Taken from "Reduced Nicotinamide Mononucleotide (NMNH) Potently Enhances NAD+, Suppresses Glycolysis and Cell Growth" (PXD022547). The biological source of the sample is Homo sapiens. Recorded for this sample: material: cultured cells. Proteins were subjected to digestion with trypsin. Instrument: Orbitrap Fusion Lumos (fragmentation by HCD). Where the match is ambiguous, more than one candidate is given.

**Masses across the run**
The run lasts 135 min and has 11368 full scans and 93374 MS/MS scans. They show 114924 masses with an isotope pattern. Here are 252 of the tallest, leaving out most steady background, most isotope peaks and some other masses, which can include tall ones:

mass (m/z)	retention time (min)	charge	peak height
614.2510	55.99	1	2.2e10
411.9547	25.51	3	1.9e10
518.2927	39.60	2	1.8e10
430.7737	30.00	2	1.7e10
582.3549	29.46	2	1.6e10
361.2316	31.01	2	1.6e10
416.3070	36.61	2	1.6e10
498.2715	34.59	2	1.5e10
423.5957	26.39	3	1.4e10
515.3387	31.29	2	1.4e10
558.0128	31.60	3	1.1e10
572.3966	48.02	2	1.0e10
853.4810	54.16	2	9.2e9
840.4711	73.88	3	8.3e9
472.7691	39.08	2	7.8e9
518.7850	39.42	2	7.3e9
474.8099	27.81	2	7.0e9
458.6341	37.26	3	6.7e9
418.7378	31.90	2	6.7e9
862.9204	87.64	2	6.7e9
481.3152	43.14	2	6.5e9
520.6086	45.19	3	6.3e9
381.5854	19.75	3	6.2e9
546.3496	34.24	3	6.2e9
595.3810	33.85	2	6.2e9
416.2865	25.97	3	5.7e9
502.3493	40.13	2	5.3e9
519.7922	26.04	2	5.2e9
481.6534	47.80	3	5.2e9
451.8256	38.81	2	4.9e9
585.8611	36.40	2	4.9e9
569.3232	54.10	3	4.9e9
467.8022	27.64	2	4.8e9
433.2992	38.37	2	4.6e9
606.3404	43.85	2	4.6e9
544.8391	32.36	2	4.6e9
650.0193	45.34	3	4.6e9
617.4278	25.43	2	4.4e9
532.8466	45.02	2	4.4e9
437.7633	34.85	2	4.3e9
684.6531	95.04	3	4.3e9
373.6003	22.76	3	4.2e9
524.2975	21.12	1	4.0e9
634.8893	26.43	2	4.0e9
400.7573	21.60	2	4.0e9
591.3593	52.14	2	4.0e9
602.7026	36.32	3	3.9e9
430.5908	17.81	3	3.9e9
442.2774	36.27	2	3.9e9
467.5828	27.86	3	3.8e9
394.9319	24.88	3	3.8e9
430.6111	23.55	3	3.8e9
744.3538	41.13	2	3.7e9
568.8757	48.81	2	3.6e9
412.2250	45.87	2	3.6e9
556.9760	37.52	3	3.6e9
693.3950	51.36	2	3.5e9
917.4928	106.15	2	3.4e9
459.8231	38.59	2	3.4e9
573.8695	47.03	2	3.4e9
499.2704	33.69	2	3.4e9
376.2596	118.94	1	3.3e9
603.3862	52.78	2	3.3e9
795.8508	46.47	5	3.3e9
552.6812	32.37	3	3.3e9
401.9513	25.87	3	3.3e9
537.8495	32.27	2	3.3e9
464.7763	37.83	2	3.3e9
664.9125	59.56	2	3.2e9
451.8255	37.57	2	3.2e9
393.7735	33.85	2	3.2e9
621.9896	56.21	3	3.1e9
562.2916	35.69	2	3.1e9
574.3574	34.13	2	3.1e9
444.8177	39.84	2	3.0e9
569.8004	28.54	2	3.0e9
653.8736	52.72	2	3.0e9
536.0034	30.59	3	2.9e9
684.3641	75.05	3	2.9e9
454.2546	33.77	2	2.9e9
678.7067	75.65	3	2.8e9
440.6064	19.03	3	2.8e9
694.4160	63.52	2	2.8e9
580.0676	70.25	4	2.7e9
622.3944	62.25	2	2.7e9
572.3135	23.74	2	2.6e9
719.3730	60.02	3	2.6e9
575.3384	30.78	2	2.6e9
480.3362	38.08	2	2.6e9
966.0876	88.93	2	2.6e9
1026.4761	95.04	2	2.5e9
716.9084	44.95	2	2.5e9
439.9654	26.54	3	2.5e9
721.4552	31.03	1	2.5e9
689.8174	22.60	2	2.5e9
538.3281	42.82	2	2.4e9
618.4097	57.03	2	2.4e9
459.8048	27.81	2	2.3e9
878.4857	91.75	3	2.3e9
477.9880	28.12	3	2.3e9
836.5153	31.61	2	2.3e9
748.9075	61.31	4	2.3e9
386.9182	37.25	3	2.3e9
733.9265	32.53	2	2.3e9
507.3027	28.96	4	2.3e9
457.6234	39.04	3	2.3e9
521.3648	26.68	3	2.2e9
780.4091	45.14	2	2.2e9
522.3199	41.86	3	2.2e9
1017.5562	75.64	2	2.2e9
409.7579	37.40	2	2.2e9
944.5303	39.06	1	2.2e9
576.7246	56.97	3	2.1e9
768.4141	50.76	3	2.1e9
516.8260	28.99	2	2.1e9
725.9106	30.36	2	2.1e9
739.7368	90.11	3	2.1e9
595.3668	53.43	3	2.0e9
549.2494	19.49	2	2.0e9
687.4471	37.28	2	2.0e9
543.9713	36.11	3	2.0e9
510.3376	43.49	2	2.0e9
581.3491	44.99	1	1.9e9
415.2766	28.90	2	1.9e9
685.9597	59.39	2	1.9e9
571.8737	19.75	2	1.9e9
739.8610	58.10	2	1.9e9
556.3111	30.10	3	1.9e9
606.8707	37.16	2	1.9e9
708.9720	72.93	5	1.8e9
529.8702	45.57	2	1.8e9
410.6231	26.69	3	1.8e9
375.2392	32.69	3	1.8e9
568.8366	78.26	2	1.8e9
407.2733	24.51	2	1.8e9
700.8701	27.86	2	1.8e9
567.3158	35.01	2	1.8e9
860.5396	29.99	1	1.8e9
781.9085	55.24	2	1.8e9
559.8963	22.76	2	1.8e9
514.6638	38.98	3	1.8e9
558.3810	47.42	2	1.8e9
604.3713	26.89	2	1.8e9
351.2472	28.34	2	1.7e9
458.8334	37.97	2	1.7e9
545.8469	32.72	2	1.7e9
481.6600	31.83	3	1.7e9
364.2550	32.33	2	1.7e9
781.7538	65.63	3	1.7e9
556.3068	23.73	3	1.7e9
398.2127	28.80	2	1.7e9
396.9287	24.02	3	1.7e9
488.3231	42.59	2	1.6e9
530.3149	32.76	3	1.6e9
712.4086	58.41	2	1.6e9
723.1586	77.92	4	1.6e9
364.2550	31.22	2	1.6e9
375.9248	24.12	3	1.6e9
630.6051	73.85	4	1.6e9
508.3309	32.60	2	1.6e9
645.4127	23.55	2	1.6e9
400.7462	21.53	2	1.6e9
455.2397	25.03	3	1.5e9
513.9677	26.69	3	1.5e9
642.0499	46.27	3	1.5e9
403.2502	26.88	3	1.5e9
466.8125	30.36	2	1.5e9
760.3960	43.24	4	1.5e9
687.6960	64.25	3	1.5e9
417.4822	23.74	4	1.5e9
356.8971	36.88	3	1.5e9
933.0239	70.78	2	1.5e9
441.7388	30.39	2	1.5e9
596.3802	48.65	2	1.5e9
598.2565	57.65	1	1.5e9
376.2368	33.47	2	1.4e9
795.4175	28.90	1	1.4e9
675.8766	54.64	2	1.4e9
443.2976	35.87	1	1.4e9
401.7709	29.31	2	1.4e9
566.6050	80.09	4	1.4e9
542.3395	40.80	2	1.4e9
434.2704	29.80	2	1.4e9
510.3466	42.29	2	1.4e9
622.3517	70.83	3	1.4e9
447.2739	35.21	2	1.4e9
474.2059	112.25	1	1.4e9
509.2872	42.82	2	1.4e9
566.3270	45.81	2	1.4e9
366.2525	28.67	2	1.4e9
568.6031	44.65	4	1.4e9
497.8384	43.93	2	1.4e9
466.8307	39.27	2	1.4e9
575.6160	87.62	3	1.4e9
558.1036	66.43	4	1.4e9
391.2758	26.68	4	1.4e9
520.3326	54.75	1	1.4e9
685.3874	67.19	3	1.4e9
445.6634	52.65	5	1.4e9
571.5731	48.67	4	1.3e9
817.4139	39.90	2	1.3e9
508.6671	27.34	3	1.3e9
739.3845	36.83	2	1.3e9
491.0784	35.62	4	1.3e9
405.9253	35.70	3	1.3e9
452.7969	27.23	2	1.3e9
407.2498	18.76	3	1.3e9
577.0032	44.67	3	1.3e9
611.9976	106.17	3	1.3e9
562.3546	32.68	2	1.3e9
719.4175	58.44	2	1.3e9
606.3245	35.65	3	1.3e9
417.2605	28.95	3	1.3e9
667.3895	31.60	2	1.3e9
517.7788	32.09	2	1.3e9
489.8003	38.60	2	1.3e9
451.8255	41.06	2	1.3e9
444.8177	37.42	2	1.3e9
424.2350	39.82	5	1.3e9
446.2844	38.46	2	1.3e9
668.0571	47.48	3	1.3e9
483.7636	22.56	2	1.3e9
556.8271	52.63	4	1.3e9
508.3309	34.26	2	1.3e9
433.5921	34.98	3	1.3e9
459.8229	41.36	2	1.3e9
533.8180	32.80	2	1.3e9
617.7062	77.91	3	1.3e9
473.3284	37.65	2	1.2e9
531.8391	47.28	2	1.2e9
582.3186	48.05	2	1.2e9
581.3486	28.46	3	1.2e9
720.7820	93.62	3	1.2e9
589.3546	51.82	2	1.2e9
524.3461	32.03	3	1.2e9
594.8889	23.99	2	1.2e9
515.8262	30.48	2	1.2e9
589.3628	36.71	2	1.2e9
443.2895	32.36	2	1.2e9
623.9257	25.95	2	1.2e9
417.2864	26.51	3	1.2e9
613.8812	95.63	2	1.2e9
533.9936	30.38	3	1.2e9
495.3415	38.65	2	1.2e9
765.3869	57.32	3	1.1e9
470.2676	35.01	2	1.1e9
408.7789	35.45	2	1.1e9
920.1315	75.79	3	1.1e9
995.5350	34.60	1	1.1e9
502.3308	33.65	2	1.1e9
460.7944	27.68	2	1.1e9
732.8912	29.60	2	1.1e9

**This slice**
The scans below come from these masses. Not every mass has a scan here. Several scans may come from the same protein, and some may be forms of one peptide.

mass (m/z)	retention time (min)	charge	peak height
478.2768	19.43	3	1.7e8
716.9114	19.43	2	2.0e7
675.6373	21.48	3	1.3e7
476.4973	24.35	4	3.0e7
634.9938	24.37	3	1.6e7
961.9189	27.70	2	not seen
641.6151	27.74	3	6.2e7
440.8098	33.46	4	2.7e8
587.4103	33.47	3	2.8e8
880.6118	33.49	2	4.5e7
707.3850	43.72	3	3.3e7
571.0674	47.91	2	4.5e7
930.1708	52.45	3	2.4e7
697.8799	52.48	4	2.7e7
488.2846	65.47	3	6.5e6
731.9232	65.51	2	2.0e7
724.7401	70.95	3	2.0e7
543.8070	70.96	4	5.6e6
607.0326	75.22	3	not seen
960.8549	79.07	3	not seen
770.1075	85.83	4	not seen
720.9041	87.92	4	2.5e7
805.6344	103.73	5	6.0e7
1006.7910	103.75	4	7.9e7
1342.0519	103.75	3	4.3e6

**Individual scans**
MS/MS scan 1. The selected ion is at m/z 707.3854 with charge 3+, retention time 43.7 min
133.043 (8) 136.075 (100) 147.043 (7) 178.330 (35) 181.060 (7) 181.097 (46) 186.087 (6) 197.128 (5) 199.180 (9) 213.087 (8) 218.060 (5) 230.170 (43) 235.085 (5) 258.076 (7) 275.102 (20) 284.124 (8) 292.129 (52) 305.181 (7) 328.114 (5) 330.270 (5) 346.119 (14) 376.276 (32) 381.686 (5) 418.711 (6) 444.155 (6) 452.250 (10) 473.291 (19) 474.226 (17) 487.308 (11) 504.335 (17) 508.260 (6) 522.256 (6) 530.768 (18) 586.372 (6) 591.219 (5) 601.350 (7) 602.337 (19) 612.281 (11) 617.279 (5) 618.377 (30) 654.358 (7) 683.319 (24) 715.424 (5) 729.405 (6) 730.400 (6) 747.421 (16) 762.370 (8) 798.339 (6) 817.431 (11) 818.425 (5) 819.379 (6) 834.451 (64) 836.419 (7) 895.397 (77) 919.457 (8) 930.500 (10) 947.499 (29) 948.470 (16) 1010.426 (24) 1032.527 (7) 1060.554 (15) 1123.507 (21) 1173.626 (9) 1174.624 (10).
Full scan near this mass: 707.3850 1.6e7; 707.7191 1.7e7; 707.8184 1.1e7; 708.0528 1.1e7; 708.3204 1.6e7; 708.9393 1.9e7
Ion assignments:
ion	m/z
y1+	376.276
y2+	504.335
y3+	618.377
y4+	747.421
y5+	834.451
b2+	473.291
b3+	602.337
b4+	762.370
b4++	381.686
b5+	819.379
b6++	474.226
b7++	530.768
y2-NH3+	487.308
y3-NH3+	601.350
y4-H2O+	729.405
y4-NH3+	730.400
y5-NH3+	817.431
b7-NH3++	522.256
internal C[+57.0215]GQ	346.119
immonium C(cam)	133.043
intact tag	230.170
Proposed peptide: DK[+229.1629]EC[+57.0215]GQLLISENQK[+229.1629] (high)

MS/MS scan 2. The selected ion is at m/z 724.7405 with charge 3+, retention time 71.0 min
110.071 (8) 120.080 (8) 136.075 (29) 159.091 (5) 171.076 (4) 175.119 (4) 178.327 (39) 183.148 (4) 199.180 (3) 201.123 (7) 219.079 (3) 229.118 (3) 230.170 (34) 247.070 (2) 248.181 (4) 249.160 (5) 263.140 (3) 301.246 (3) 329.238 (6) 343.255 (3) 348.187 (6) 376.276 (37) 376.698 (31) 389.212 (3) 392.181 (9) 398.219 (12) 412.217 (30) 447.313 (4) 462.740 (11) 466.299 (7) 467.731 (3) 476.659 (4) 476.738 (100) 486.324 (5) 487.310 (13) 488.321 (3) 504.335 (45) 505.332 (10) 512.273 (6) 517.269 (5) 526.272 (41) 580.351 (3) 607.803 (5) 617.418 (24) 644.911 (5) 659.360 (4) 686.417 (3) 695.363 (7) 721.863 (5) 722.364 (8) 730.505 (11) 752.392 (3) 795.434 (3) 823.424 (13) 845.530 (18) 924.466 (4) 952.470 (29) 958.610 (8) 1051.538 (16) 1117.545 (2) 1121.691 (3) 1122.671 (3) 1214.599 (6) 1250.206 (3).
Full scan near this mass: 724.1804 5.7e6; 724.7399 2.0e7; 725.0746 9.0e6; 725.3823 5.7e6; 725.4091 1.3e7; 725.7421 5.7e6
Ion assignments:
ion	m/z
y1+	376.276
y2+	504.335
y3+	617.418
y4+	730.505
y5+	845.530
y6+	958.610
b1+	329.238
b2+	466.299
b5+	695.363
b5++	348.187
b6+	752.392
b6++	376.698
b7+	823.424
b7++	412.217
b8+	952.470
b8++	476.738
b9+	1051.538
b9++	526.272
b10+	1214.599
b10++	607.803
b12++	721.863
y2-H2O+	486.324
y2-NH3+	487.310
b8-H2O++	467.731
b9-H2O++	517.269
a1+	301.246
a7+	795.434
internal EV-CO	201.123
internal EV	229.118
internal VY	263.140
internal EVY	392.181
immonium H	110.071
immonium Y	136.075
intact tag	230.170
b12++ isotope	722.364
Proposed peptide: [+229.1629]-VHGGDGAEVYIDLLQK[+229.1629] (high)

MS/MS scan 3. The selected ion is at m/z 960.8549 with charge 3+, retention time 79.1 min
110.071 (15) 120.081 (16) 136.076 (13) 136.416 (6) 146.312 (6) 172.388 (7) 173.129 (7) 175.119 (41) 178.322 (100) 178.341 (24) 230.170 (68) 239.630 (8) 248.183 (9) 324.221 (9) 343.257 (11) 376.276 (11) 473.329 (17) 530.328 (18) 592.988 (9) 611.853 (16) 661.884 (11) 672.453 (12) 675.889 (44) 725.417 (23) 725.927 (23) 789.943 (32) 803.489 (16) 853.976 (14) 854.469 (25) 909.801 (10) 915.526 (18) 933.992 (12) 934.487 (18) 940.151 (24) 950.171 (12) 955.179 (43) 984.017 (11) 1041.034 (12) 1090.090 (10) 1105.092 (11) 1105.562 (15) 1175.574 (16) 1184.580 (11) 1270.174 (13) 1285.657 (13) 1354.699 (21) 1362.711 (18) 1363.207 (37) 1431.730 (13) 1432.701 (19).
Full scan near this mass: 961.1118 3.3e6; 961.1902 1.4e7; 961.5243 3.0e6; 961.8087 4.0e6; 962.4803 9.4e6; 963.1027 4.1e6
Ion assignments:
ion	m/z
y1+	175.119
y6+	672.453
y8+	915.526
y12+	1431.730
y16++	1090.090
b1+	343.257
b5++	530.328
b6++	611.853
b7++	675.889
b8++	725.417
b9++	789.943
b10++	853.976
b11++	933.992
y11-NH3+	1285.657
b16-NH3++	1175.574
precursor-NH3+++	955.179
immonium Y	136.076
intact tag	230.170
b11++ isotope	934.487
Proposed peptide: [+229.1629]-LTEEK[+229.1629]YQVEQC[+57.0215]VNEASIIIR (high)

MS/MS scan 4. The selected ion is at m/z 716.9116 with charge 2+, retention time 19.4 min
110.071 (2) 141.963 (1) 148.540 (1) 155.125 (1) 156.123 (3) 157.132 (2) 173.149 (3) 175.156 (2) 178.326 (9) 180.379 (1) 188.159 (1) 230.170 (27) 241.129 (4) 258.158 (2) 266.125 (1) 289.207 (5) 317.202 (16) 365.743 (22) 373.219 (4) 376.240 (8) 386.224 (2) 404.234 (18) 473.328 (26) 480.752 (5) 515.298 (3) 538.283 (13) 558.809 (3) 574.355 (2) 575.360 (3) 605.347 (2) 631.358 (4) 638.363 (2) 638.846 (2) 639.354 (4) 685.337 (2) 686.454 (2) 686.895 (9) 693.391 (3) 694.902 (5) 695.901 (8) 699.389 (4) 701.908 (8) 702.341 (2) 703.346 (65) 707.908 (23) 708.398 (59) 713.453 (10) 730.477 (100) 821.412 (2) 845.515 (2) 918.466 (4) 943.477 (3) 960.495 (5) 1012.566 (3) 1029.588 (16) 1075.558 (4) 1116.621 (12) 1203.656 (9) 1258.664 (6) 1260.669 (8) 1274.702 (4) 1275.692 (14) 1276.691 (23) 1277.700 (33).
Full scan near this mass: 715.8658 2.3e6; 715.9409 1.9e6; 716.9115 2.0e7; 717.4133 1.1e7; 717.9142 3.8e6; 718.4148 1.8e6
Ion assignments:
ion	m/z
y2+	473.328
y4+	730.477
y4++	365.743
y7+	1029.588
y7++	515.298
y8+	1116.621
y8++	558.809
b1+	317.202
b2+	404.234
b5+	703.346
b7+	960.495
b7++	480.752
y4-NH3+	713.453
y7-NH3+	1012.566
b2-H2O+	386.224
b5-H2O+	685.337
b7-NH3+	943.477
a1+	289.207
a2+	376.240
precursor-H2O++	707.908
precursor-NH3++	708.398
internal TR	258.158
intact tag	230.170
Proposed peptide: [+229.1629]-SSPSDTRPK[+229.1629] (high)

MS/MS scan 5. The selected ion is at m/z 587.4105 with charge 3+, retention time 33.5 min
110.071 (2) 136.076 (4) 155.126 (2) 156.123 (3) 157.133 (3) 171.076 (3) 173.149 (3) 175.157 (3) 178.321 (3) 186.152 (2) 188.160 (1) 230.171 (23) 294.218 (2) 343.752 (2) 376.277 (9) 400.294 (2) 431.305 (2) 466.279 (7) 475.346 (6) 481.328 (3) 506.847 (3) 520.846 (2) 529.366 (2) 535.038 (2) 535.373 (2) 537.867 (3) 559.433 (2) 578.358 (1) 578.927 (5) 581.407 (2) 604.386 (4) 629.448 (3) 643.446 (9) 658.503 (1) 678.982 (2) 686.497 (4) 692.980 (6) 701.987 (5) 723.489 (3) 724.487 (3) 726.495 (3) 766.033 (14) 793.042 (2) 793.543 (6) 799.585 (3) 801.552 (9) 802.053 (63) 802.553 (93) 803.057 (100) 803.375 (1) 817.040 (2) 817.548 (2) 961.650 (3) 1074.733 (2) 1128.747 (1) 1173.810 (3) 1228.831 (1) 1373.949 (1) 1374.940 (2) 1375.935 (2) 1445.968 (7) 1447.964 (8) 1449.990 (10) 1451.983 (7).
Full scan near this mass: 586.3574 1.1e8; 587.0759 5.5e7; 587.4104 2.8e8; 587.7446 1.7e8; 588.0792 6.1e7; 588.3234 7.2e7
Ion assignments:
ion	m/z
y1+	376.277
y2+	475.346
y3+	604.386
y4+	961.650
y4++	481.328
y5+	1074.733
y5++	537.867
y6+	1173.810
b1++	294.218
b2+	686.497
b2++	343.752
b3+	799.585
b3++	400.294
b4++	578.927
b5++	643.446
b6++	692.980
a1+	559.433
a2+	658.503
precursor-H2O+++	581.407
intact tag	230.171
Proposed peptide: [+229.1629]-K[+229.1629]VIK[+229.1629]EVK[+229.1629] (fairly high)

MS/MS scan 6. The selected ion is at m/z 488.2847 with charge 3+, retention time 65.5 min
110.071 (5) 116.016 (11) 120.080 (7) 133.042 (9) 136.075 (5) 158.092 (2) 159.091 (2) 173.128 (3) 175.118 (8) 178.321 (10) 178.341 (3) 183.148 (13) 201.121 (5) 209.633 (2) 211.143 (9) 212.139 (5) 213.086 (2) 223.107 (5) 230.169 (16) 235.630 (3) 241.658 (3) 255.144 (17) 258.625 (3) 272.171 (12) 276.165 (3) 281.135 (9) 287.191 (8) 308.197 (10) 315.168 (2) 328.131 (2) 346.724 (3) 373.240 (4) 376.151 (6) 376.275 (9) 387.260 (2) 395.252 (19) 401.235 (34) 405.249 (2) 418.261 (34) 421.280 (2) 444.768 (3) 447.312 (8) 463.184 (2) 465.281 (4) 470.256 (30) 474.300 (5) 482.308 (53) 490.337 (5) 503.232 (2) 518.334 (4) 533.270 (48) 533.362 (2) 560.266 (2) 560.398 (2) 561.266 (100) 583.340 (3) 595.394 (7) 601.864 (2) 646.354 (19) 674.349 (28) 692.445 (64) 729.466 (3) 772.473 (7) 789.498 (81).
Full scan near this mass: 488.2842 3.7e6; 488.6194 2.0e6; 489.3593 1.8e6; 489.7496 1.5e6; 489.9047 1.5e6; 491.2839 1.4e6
Ion assignments:
ion	m/z
y1+	175.118
y2+	272.171
y4+	482.308
y4++	241.658
y5+	595.394
y6+	692.445
y6++	346.724
y7+	789.498
y7++	395.252
b1+	287.191
b2+	401.235
b3+	561.266
b4+	674.349
y1-NH3+	158.092
y2-NH3+	255.144
y4-NH3+	465.281
y7-NH3+	772.473
a2+	373.240
a3+	533.270
a4+	646.354
internal LP-CO	183.148
internal LP	211.143
internal LPP	308.197
internal PPLP	405.249
internal LPPL	421.280
internal PPLPL	518.334
immonium C(cam)	133.042
intact tag	230.169
Proposed peptide: [+229.1629]-GNC[+57.0215]LPPLPLPR (high)

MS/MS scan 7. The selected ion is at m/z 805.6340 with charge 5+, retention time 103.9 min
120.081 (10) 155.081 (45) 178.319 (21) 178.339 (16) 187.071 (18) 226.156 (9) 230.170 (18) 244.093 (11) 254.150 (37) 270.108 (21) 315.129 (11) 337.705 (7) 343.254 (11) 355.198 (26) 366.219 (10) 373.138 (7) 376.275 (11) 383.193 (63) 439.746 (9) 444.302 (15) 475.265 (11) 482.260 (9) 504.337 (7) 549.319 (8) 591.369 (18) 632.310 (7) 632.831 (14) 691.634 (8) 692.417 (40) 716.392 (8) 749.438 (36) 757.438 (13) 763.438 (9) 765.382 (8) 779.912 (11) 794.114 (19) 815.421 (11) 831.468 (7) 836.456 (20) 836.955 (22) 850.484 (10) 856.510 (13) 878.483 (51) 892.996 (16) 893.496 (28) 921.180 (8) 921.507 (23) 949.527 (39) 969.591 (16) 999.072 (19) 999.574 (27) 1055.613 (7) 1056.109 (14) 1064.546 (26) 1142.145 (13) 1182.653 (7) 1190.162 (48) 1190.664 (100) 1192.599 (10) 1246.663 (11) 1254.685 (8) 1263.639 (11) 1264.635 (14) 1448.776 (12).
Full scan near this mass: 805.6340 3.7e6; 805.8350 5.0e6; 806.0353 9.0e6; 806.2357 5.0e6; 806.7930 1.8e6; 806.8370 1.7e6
Ion assignments:
ion	m/z
y4+	549.319
y6+	815.421
y10++	779.912
y11++	836.456
y12++	892.996
y14++	999.072
y15++	1055.613
y18++	1190.162
y19++	1254.685
y22+++	921.180
b1+	343.254
b2+	444.302
b3+	591.369
b4+	692.417
b5+	749.438
b6+	878.483
b7+	949.527
b8+	1064.546
b9+	1192.599
b10+	1263.639
a6+	850.484
internal PGV	254.150
internal PGD	270.108
internal ADQ	315.129
internal GEAD	373.138
internal PGVE	383.193
internal PGDIV	482.260
immonium F	120.081
intact tag	230.170
y11++ isotope	836.955
y12++ isotope	893.496
y22+++ isotope	921.507
y14++ isotope	999.574
y15++ isotope	1056.109
y18++ isotope	1190.664
b10+ isotope	1264.635
Proposed peptide: [+229.1629]-ITFTGEADQAPGVEPGDIVLLLQEK[+229.1629]EHEVFQR (high)
Further peaks fit a co-eluting peptide: [+229.1629]-ISVNNVLPVFDNLMQQK[+229.1629] (3+, m/z 806.46): y1+ 376.275, y2+ 504.337, b5+ 757.438, y4+ 763.438, b6+ 856.510, b7+ 969.591, y10+ 1448.776

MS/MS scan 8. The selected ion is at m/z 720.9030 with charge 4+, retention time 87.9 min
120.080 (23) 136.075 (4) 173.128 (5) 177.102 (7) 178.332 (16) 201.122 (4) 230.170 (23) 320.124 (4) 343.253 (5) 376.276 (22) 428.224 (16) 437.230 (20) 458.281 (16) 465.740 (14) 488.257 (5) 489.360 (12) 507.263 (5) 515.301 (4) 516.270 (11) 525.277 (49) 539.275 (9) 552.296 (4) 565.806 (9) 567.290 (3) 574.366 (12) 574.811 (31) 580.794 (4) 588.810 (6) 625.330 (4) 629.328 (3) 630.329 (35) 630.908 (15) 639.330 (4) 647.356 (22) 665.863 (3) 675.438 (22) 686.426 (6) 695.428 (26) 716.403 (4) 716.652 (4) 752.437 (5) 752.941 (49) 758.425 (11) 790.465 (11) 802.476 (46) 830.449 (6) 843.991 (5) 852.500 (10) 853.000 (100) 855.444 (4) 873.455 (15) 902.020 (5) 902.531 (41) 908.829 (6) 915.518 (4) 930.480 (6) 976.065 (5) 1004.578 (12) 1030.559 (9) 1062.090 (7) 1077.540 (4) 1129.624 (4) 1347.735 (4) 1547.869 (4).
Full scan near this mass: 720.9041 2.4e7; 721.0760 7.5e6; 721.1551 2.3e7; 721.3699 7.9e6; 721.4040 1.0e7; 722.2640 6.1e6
Ion assignments:
ion	m/z
y1+	376.276
y2+	489.360
y3+	675.438
y4+	790.465
y5++	574.366
y6++	630.908
y7++	695.428
y8++	752.941
y9++	802.476
y10++	853.000
y11++	902.531
y12++	976.065
y13++	1004.578
y14++	1062.090
b5+	758.425
b6+	873.455
b6++	437.230
b7+	930.480
b7++	465.740
b8+	1077.540
b8++	539.275
b9++	588.810
b10++	639.330
y7-H2O++	686.426
y10-H2O++	843.991
b6-H2O+	855.444
b6-H2O++	428.224
b10-H2O++	630.329
a2+	201.122
precursor-H2O++++	716.403
precursor-NH3++++	716.652
internal DGF	320.124
immonium F	120.080
intact tag	230.170
Proposed peptide: IDGDK[+229.1629]DGFVTVDELK[+229.1629]DWIK[+229.1629] (high)

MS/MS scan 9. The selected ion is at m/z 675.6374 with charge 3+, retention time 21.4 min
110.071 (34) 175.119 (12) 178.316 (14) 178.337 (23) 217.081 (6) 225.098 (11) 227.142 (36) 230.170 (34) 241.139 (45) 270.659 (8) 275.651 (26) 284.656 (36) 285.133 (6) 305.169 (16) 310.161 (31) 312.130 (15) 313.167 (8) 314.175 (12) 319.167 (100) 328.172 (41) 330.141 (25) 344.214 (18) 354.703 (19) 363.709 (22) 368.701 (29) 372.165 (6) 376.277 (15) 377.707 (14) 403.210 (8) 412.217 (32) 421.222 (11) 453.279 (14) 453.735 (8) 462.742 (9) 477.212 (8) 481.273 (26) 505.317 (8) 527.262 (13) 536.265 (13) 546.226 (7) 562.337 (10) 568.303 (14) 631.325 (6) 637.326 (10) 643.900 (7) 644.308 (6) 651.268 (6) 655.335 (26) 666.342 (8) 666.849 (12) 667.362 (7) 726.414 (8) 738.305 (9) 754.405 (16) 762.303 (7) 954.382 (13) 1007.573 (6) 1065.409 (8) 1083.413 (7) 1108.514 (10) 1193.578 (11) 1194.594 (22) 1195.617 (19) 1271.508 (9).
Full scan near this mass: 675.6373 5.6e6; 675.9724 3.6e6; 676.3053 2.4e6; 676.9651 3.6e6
Ion assignments:
ion	m/z
y3+	330.141
y4+	477.212
y6+	651.268
y7+	738.305
y9+	954.382
y10+	1083.413
y12+	1271.508
b2+	344.214
b3+	481.273
b3++	241.139
b4+	568.303
b4++	284.656
b5+	655.335
b5++	328.172
b6+	754.405
b6++	377.707
b7++	421.222
b9++	536.265
b11++	644.308
y3-H2O+	312.130
y5-H2O+	546.226
y10-H2O+	1065.409
b4-H2O++	275.651
b5-H2O+	637.326
b5-H2O++	319.167
b6-H2O++	368.701
b7-H2O++	412.217
b8-H2O++	462.742
b9-H2O++	527.262
a3+	453.279
a6+	726.414
internal ES	217.081
internal HS	225.098
internal FH	285.133
internal SFH	372.165
immonium H	110.071
intact tag	230.170
Proposed peptide: [+229.1629]-GGHSSVSTESESSSFHSS (high)

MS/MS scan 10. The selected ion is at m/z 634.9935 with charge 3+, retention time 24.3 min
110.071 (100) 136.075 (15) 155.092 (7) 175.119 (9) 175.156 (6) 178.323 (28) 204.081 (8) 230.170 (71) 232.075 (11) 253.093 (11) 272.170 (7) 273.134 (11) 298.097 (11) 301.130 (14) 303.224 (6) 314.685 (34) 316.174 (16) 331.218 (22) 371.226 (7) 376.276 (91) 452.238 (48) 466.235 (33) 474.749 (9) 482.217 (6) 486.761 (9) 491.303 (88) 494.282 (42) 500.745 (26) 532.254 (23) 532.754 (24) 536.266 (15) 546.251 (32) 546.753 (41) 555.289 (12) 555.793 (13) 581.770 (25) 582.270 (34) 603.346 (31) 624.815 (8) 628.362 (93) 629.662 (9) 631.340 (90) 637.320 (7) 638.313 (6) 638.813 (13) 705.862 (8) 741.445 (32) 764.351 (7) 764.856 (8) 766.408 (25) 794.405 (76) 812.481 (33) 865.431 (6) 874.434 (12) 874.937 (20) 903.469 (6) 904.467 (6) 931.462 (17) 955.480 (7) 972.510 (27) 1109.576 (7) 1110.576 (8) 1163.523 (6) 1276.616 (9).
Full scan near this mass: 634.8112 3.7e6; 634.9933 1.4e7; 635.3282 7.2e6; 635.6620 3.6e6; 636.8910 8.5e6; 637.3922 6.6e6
Ion assignments:
ion	m/z
y1+	376.276
y2+	491.303
y3+	628.362
y3++	314.685
y4+	741.445
y4++	371.226
y5+	812.481
y6+	972.510
y6++	486.761
y7+	1109.576
y7++	555.289
b1+	331.218
b2+	494.282
b3+	631.340
b3++	316.174
b4+	794.405
b5+	931.462
b5++	466.235
b6++	546.251
b7++	581.770
b8++	638.313
b10++	764.351
y6-NH3+	955.480
a1+	303.224
a3+	603.346
a4+	766.408
a5+	903.469
internal C[+57.0215]A-CO	204.081
internal C[+57.0215]A	232.075
internal HD	253.093
internal YH-CO	273.134
internal HC[+57.0215]	298.097
internal YH	301.130
internal HC[+57.0215]AL	482.217
immonium H	110.071
immonium Y	136.075
intact tag	230.170
b6++ isotope	546.753
y7++ isotope	555.793
b7++ isotope	582.270
b10++ isotope	764.856
a5+ isotope	904.467
y7+ isotope	1110.576
Proposed peptide: [+229.1629]-TYHYHC[+57.0215]ALHDK[+229.1629] (high)

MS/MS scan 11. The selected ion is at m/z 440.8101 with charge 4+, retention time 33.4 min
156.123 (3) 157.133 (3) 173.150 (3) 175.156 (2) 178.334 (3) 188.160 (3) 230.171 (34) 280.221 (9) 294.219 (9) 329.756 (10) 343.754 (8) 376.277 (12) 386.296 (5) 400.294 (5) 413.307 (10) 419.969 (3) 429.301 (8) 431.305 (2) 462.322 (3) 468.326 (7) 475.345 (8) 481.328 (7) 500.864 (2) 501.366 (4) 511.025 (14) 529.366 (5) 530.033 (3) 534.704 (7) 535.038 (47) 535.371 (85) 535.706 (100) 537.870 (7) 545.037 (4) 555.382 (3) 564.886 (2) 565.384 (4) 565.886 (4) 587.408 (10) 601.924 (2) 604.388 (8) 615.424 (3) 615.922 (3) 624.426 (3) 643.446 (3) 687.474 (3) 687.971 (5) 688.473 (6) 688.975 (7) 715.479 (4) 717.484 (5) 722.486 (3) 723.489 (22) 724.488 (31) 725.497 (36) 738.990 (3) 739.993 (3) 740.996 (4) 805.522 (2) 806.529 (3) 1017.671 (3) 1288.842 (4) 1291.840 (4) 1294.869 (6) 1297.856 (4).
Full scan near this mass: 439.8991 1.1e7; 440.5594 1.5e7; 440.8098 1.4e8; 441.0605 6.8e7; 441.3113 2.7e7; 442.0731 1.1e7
Same neutral mass as scan 5, in a different charge state and at about the same time. Shared peaks include scan 5's b2++, b3++, b5++, y1+, y2+, y3+, y4++ and y5++.
Ion assignments:
ion	m/z
y1+	376.277
y2+	475.345
y3+	604.388
y4++	481.328
y5++	537.870
y6++	587.408
b1++	294.219
b2++	343.754
b3++	400.294
b5++	643.446
b5+++	429.301
b6+++	462.322
intact tag	230.171
Proposed peptide: [+229.1629]-K[+229.1629]VIK[+229.1629]EVK[+229.1629] (fairly high)

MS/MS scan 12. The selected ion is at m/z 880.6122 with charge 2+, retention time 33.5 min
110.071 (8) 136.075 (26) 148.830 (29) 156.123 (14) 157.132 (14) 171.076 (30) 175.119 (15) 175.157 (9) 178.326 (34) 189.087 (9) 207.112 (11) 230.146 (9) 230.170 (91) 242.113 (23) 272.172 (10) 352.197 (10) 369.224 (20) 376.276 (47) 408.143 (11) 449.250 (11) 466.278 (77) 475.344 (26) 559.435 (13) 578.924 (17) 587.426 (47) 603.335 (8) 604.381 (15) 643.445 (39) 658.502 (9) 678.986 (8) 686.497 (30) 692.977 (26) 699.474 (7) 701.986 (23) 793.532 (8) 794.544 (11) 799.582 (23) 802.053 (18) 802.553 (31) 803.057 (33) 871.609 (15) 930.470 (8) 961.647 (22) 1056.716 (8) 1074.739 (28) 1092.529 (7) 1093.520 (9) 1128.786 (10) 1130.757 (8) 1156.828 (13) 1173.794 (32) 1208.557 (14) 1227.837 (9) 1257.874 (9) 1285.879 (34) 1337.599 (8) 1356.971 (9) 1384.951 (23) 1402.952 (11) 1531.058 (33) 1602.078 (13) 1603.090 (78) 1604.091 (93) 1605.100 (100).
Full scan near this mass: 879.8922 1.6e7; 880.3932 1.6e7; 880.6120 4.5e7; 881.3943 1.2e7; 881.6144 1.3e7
Same neutral mass as scan 5, in a different charge state and at about the same time. The peaks in common include scan 5's b5++, b6++, y1+, y2+, y3+, y4+, y5+ and y6+.
Ion assignments:
ion	m/z
y1+	376.276
y2+	475.344
y3+	604.381
y4+	961.647
y5+	1074.739
y6+	1173.794
b1+	587.426
b2+	686.497
b3+	799.582
b4+	1156.828
b4++	578.924
b5+	1285.879
b5++	643.445
b6+	1384.951
b6++	692.977
y5-H2O+	1056.716
a1+	559.435
a2+	658.502
precursor-H2O++	871.609
intact tag	230.170
Proposed peptide: [+229.1629]-K[+229.1629]VIK[+229.1629]EVK[+229.1629] (high)

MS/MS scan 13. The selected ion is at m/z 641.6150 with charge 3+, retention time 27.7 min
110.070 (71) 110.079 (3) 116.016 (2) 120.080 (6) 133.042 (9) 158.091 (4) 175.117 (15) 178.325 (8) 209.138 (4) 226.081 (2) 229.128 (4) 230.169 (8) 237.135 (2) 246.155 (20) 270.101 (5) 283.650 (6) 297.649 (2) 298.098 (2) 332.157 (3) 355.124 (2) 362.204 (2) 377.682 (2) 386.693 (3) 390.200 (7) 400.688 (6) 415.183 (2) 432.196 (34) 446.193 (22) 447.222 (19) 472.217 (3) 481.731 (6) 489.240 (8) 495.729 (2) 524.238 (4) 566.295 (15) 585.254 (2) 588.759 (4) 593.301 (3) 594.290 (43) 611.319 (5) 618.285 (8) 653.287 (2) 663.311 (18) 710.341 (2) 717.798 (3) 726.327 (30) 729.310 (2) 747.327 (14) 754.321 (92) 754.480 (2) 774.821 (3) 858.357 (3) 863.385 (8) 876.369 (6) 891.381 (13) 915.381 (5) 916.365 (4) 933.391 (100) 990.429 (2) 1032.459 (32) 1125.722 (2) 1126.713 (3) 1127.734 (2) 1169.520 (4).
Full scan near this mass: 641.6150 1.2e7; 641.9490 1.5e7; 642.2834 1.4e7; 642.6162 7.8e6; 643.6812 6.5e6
Ion assignments:
ion	m/z
y1+	175.117
y2+	246.155
y4+	489.240
y5+	618.285
y6+	747.327
y7+	876.369
y8+	933.391
y9+	1032.459
y10+	1169.520
y10++	585.254
b1+	390.200
b2+	447.222
b3+	594.290
b4+	754.321
b5+	891.381
b5++	446.193
b6++	495.729
b7++	524.238
b8++	588.759
b9++	653.287
b10++	717.798
b11++	774.821
y1-NH3+	158.091
y2-NH3+	229.128
y4-NH3+	472.217
y6-H2O+	729.310
y7-H2O+	858.357
y8-H2O+	915.381
y8-NH3+	916.365
a1+	362.204
a3+	566.295
a4+	726.327
a5+	863.385
internal HV-CO	209.138
internal HV	237.135
internal C[+57.0215]H-CO	270.101
internal C[+57.0215]H	298.098
internal VGEE	415.183
immonium H	110.070
immonium F	120.080
immonium C(cam)	133.042
intact tag	230.169
Proposed peptide: [+229.1629]-C[+57.0215]GFC[+57.0215]HVGEEENEAR (high)

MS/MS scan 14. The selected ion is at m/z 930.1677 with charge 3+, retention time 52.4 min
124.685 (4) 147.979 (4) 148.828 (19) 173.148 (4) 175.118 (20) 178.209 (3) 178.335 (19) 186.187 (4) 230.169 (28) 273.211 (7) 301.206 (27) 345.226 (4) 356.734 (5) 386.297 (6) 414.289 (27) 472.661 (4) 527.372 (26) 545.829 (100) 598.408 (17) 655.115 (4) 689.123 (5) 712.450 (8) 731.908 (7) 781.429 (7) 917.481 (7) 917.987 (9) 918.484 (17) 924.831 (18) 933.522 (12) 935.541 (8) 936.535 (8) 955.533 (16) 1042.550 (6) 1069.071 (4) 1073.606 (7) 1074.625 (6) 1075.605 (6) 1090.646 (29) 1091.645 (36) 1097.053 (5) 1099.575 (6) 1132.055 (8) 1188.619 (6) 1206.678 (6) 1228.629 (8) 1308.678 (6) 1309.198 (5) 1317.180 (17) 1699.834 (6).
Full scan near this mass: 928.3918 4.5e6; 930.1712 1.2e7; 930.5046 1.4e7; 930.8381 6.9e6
Ion assignments:
ion	m/z
y1+	175.118
y3+	345.226
y7+	1090.646
y7++	545.829
y14++	917.481
b1+	301.206
b2+	414.289
b3+	527.372
b4+	598.408
b5+	712.450
b7+	955.533
b10+	1228.629
a1+	273.211
a2+	386.297
intact tag	230.169
y14++ isotope	917.987
y14++ 2nd isotope	918.484
y7+ isotope	1091.645
Proposed peptide: [+229.1629]-ALLANQDSGEVQQDPK[+229.1629]YQGLR (high)

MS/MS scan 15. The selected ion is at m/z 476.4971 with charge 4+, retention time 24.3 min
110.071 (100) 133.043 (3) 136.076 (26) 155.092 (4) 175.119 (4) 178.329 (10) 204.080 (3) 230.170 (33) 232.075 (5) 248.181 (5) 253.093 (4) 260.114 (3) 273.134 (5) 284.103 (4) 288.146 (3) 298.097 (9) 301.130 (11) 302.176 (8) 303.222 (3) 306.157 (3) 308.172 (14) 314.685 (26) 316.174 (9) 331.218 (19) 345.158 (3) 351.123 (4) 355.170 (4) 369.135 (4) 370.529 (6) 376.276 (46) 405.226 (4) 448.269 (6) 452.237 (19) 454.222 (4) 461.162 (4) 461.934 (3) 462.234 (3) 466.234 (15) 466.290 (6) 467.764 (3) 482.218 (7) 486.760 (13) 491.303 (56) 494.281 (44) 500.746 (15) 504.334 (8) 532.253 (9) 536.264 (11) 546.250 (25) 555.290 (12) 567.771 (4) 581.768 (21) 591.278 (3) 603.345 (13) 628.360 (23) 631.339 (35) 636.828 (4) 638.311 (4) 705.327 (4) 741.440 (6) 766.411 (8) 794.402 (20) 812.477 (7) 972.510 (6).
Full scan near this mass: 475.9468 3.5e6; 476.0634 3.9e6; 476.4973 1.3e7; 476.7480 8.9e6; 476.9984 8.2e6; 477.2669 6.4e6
Same neutral mass as scan 10, in a different charge state and at about the same time. Recurring here: scan 10's y2+, y3+, y3++, y4+, y5+, y6+, y6++ and y7++.
Ion assignments:
ion	m/z
y1+	376.276
y2+	491.303
y3+	628.360
y3++	314.685
y4+	741.440
y5+	812.477
y6+	972.510
y6++	486.760
y7++	555.290
y7+++	370.529
b1+	331.218
b2+	494.281
b3+	631.339
b3++	316.174
b4+	794.402
b5++	466.234
b6++	546.250
b7++	581.768
b8++	638.311
a1+	303.222
a2+	466.290
a3+	603.345
a4+	766.411
internal C[+57.0215]A-CO	204.080
internal C[+57.0215]A	232.075
internal HD	253.093
internal YH-CO	273.134
internal HC[+57.0215]	298.097
internal YH	301.130
internal C[+57.0215]AL	345.158
internal HC[+57.0215]A	369.135
internal YHC[+57.0215]	461.162
internal HC[+57.0215]AL	482.218
immonium H	110.071
immonium C(cam)	133.043
immonium Y	136.076
intact tag	230.170
Proposed peptide: [+229.1629]-TYHYHC[+57.0215]ALHDK[+229.1629] (high)

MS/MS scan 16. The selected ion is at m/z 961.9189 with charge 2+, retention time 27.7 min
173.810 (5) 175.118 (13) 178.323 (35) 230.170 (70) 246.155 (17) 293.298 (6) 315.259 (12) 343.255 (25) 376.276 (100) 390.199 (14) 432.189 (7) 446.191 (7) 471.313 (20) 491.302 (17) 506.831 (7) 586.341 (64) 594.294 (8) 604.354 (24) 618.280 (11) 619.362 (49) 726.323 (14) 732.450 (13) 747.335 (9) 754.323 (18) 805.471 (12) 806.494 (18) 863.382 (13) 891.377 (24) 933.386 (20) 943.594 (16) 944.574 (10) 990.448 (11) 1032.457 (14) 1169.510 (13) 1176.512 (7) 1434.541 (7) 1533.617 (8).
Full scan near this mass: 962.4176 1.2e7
The same neutral mass as scan 13, at another charge and at about the same time. Recurring here: scan 13's b4+, b5+, y1+, y2+, y5+, y8+, y9+ and y10+.
Ion assignments:
ion	m/z
y1+	175.118
y2+	246.155
y5+	618.280
y8+	933.386
y9+	1032.457
y10+	1169.510
y13+	1533.617
b1+	390.199
b3+	594.294
b4+	754.323
b5+	891.377
b6+	990.448
b8+	1176.512
a4+	726.323
a5+	863.382
intact tag	230.170
Proposed peptide: [+229.1629]-C[+57.0215]GFC[+57.0215]HVGEEENEAR (high)

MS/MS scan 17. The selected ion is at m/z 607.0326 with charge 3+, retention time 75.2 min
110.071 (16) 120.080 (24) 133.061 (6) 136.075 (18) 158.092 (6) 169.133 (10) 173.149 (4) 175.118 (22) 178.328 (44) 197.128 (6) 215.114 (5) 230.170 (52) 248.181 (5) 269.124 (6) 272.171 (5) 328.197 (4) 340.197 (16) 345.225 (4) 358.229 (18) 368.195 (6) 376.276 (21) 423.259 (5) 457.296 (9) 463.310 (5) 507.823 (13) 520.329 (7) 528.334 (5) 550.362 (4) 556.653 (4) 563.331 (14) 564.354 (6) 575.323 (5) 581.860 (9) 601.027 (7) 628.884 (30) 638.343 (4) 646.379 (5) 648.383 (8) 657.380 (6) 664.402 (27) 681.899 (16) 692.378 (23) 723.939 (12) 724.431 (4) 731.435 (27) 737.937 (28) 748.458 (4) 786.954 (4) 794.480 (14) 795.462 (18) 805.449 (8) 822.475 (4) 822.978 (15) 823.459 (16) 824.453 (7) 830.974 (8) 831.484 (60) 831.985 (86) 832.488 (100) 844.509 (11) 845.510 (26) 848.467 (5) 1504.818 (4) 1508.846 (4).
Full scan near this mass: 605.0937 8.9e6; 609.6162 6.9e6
Ion assignments:
ion	m/z
y1+	175.118
y3+	345.225
y5+	563.331
y6+	692.378
y7+	805.449
y8++	581.860
y9++	646.379
y10++	681.899
y11++	731.435
b1+	358.229
b2+	457.296
b3+	528.334
b4+	657.380
b5++	507.823
b6++	564.354
b7++	628.884
b8++	664.402
b9++	737.937
b10++	794.480
b11++	822.978
y1-NH3+	158.092
y2-NH3+	215.114
y3-NH3+	328.197
precursor-H2O+++	601.027
immonium F	120.080
intact tag	230.170
Proposed peptide: [+229.1629]-QVAEK[+229.1629]LEAFLGR (high)

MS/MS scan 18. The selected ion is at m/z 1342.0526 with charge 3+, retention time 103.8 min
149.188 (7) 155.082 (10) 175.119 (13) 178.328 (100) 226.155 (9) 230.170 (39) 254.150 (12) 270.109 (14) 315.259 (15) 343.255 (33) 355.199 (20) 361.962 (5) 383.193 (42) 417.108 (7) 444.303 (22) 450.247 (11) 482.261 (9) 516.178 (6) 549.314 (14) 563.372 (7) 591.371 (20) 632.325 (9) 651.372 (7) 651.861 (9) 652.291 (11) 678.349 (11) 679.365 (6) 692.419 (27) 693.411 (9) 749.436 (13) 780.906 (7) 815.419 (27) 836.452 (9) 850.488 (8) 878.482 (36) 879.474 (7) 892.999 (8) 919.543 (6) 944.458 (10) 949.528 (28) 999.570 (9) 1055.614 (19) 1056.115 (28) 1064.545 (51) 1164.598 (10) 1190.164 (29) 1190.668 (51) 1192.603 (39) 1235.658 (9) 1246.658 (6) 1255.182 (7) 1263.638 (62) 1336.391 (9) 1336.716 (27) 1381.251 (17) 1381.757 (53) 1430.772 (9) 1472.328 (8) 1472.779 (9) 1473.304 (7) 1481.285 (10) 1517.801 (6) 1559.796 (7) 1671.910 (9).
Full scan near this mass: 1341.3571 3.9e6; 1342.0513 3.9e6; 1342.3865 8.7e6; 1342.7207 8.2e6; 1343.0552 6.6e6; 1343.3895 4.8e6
The same neutral mass as scan 7, at another charge and at about the same time. The peaks in common include scan 7's b9+, b10+, y4+, y6+, y11++, y12++, y15++ and y18++.
Ion assignments:
ion	m/z
y1+	175.119
y3+	450.247
y4+	549.314
y5+	678.349
y6+	815.419
y7+	944.458
y8++	651.372
y9+	1430.772
y11+	1671.910
y11++	836.452
y12++	892.999
y15++	1055.614
y18++	1190.164
y22++	1381.251
b1+	343.255
b2+	444.303
b3+	591.371
b4+	692.419
b5+	749.436
b6+	878.482
b7+	949.528
b8+	1064.545
b9+	1192.603
b10+	1263.638
a1+	315.259
a3+	563.372
a6+	850.488
precursor-NH3+++	1336.391
internal PG	155.082
internal PGV	254.150
internal PGD	270.109
internal PGVE	383.193
internal PGDIV	482.261
intact tag	230.170
y15++ isotope	1056.115
y18++ isotope	1190.668
precursor-NH3+++ isotope	1336.716
y22++ isotope	1381.757
Proposed peptide: [+229.1629]-ITFTGEADQAPGVEPGDIVLLLQEK[+229.1629]EHEVFQR (high)

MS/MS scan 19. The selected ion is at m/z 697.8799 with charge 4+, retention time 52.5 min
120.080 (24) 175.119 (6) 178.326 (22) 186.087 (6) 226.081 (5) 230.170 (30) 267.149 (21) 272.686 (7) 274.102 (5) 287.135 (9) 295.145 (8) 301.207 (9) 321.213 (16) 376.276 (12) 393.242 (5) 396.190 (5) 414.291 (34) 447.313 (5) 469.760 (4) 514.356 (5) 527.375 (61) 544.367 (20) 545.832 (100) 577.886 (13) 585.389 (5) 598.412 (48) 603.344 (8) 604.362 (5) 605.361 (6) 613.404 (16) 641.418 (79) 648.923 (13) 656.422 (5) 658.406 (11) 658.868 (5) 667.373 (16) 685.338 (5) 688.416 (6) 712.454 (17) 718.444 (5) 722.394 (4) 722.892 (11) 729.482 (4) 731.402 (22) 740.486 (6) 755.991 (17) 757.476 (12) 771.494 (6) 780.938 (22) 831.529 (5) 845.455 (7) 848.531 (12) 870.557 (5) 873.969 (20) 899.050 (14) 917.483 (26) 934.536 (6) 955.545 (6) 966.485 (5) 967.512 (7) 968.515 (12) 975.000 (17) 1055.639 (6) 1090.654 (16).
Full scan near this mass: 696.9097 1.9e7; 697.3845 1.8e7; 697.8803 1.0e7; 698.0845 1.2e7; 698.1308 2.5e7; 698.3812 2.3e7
Same neutral mass as scan 14, at another charge and at about the same time. Recurring here: that scan's b3+, b4+, b5+, b7+, y1+, y7+, y7++ and y14++.
Ion assignments:
ion	m/z
y1+	175.119
y7+	1090.654
y7++	545.832
y8++	603.344
y9++	667.373
y10++	731.402
y11++	780.938
y12++	845.455
y13++	873.969
y14++	917.483
y15++	975.000
b1+	301.207
b2+	414.291
b3+	527.375
b4+	598.412
b5+	712.454
b7+	955.545
y10-H2O++	722.394
y10-NH3++	722.892
y15-NH3++	966.485
internal AN	186.087
internal SGE	274.102
intact tag	230.170
Proposed peptide: [+229.1629]-ALLANQDSGEVQQDPK[+229.1629]YQGLR (high)

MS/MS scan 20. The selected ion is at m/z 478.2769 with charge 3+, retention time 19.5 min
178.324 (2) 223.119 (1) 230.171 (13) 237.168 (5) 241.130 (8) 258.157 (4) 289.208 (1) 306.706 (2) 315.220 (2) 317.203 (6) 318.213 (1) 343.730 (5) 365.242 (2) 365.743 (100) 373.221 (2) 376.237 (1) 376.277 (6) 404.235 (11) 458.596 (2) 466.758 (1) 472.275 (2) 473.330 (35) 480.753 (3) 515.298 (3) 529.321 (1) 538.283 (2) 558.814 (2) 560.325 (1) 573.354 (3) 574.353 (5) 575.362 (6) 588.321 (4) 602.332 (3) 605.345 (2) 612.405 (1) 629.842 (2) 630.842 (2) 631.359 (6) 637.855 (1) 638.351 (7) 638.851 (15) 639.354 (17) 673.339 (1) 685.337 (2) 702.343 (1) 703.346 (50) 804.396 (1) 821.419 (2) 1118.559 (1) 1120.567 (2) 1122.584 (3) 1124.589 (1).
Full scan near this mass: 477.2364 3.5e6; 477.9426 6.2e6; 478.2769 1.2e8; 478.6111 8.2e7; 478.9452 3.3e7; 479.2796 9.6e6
The same neutral mass as scan 4, in a different charge state and at about the same time. Shared peaks include that scan's b1+, b2+, b5+, b7++, y2+, y4++, y7++ and y8++.
Ion assignments:
ion	m/z
y1+	376.277
y2+	473.330
y2++	237.168
y3++	315.220
y4++	365.743
y7++	515.298
y8++	558.814
b1+	317.203
b2+	404.235
b4+	588.321
b5+	703.346
b6+	804.396
b7++	480.753
y3-NH3+	612.405
y3-NH3++	306.706
b5-H2O+	685.337
a1+	289.208
a2+	376.237
a4+	560.325
precursor-H2O+++	472.275
internal TR	258.157
intact tag	230.171
Proposed peptide: [+229.1629]-SSPSDTRPK[+229.1629] (high)

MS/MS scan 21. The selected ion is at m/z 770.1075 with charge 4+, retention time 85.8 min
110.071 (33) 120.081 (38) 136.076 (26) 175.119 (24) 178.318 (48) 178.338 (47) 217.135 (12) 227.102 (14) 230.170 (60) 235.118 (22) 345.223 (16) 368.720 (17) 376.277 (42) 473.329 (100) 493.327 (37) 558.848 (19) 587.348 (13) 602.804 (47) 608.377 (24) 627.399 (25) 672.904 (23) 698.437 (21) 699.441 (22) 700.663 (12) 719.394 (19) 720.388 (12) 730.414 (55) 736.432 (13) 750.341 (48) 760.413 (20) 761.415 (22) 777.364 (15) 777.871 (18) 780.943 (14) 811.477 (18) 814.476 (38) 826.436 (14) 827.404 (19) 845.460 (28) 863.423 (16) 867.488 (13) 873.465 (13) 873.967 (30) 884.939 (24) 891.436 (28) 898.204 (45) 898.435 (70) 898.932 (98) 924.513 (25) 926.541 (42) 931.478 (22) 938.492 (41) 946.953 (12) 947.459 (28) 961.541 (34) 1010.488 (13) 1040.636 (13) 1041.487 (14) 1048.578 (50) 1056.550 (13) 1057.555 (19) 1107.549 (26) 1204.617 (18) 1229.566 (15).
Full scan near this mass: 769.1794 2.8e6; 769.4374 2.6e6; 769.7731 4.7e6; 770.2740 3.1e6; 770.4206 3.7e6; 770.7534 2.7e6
Ion assignments: nothing assigned
Proposed peptide: no peptide assigned

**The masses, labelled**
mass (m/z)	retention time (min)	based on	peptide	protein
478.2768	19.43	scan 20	[+229.1629]-SSPSDTRPK[+229.1629]	PHF6
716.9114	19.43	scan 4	[+229.1629]-SSPSDTRPK[+229.1629]	PHF6
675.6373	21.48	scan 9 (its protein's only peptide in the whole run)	[+229.1629]-GGHSSVSTESESSSFHSS	CXCR4 (rests on one peptide)
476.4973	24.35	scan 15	[+229.1629]-TYHYHC[+57.0215]ALHDK[+229.1629]	PHF6
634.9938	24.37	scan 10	[+229.1629]-TYHYHC[+57.0215]ALHDK[+229.1629]	PHF6
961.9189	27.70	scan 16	[+229.1629]-C[+57.0215]GFC[+57.0215]HVGEEENEAR	PHF6
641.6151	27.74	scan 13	[+229.1629]-C[+57.0215]GFC[+57.0215]HVGEEENEAR	PHF6
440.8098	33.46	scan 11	[+229.1629]-K[+229.1629]VIK[+229.1629]EVK[+229.1629]	DNAJA2
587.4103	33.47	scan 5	[+229.1629]-K[+229.1629]VIK[+229.1629]EVK[+229.1629]	DNAJA2
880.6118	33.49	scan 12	[+229.1629]-K[+229.1629]VIK[+229.1629]EVK[+229.1629]	DNAJA2
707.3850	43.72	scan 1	DK[+229.1629]EC[+57.0215]GQLLISENQK[+229.1629]	PHF6
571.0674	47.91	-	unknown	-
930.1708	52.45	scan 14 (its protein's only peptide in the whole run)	[+229.1629]-ALLANQDSGEVQQDPK[+229.1629]YQGLR	SARS2 (rests on one peptide)
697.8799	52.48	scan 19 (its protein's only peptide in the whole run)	[+229.1629]-ALLANQDSGEVQQDPK[+229.1629]YQGLR	SARS2 (rests on one peptide)
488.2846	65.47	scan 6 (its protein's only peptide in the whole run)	[+229.1629]-GNC[+57.0215]LPPLPLPR	MRPL17 (rests on one peptide)
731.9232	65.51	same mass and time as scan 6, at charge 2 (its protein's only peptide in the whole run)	[+229.1629]-GNC[+57.0215]LPPLPLPR	MRPL17 (rests on one peptide)
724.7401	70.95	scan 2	[+229.1629]-VHGGDGAEVYIDLLQK[+229.1629]	TUBGCP2
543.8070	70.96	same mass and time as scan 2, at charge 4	[+229.1629]-VHGGDGAEVYIDLLQK[+229.1629]	TUBGCP2
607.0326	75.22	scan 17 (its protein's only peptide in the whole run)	[+229.1629]-QVAEK[+229.1629]LEAFLGR	SENP8 (rests on one peptide)
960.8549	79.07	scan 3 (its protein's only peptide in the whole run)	[+229.1629]-LTEEK[+229.1629]YQVEQC[+57.0215]VNEASIIIR	STRBP (rests on one peptide)
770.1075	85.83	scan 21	unknown	-
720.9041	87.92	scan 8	IDGDK[+229.1629]DGFVTVDELK[+229.1629]DWIK[+229.1629]	CALU
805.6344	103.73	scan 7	[+229.1629]-ITFTGEADQAPGVEPGDIVLLLQEK[+229.1629]EHEVFQR	DNAJA2
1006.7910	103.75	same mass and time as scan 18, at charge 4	[+229.1629]-ITFTGEADQAPGVEPGDIVLLLQEK[+229.1629]EHEVFQR	DNAJA2
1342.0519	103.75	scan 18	[+229.1629]-ITFTGEADQAPGVEPGDIVLLLQEK[+229.1629]EHEVFQR	DNAJA2

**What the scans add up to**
- Scans 1, 4, 10, 13, 15, 16 and 20: 4 peptides of PHD finger protein 6 (PHF6, Q8IWS0). These scans cover residues 25-38, 102-112 and 203-225 of its 365 residues.
- Scans 5, 7, 11, 12 and 18: 2 peptides of DnaJ homolog subfamily A member 2 (DNAJA2, O60884). These scans cover residues 209-215 and 231-262 of its 412 residues.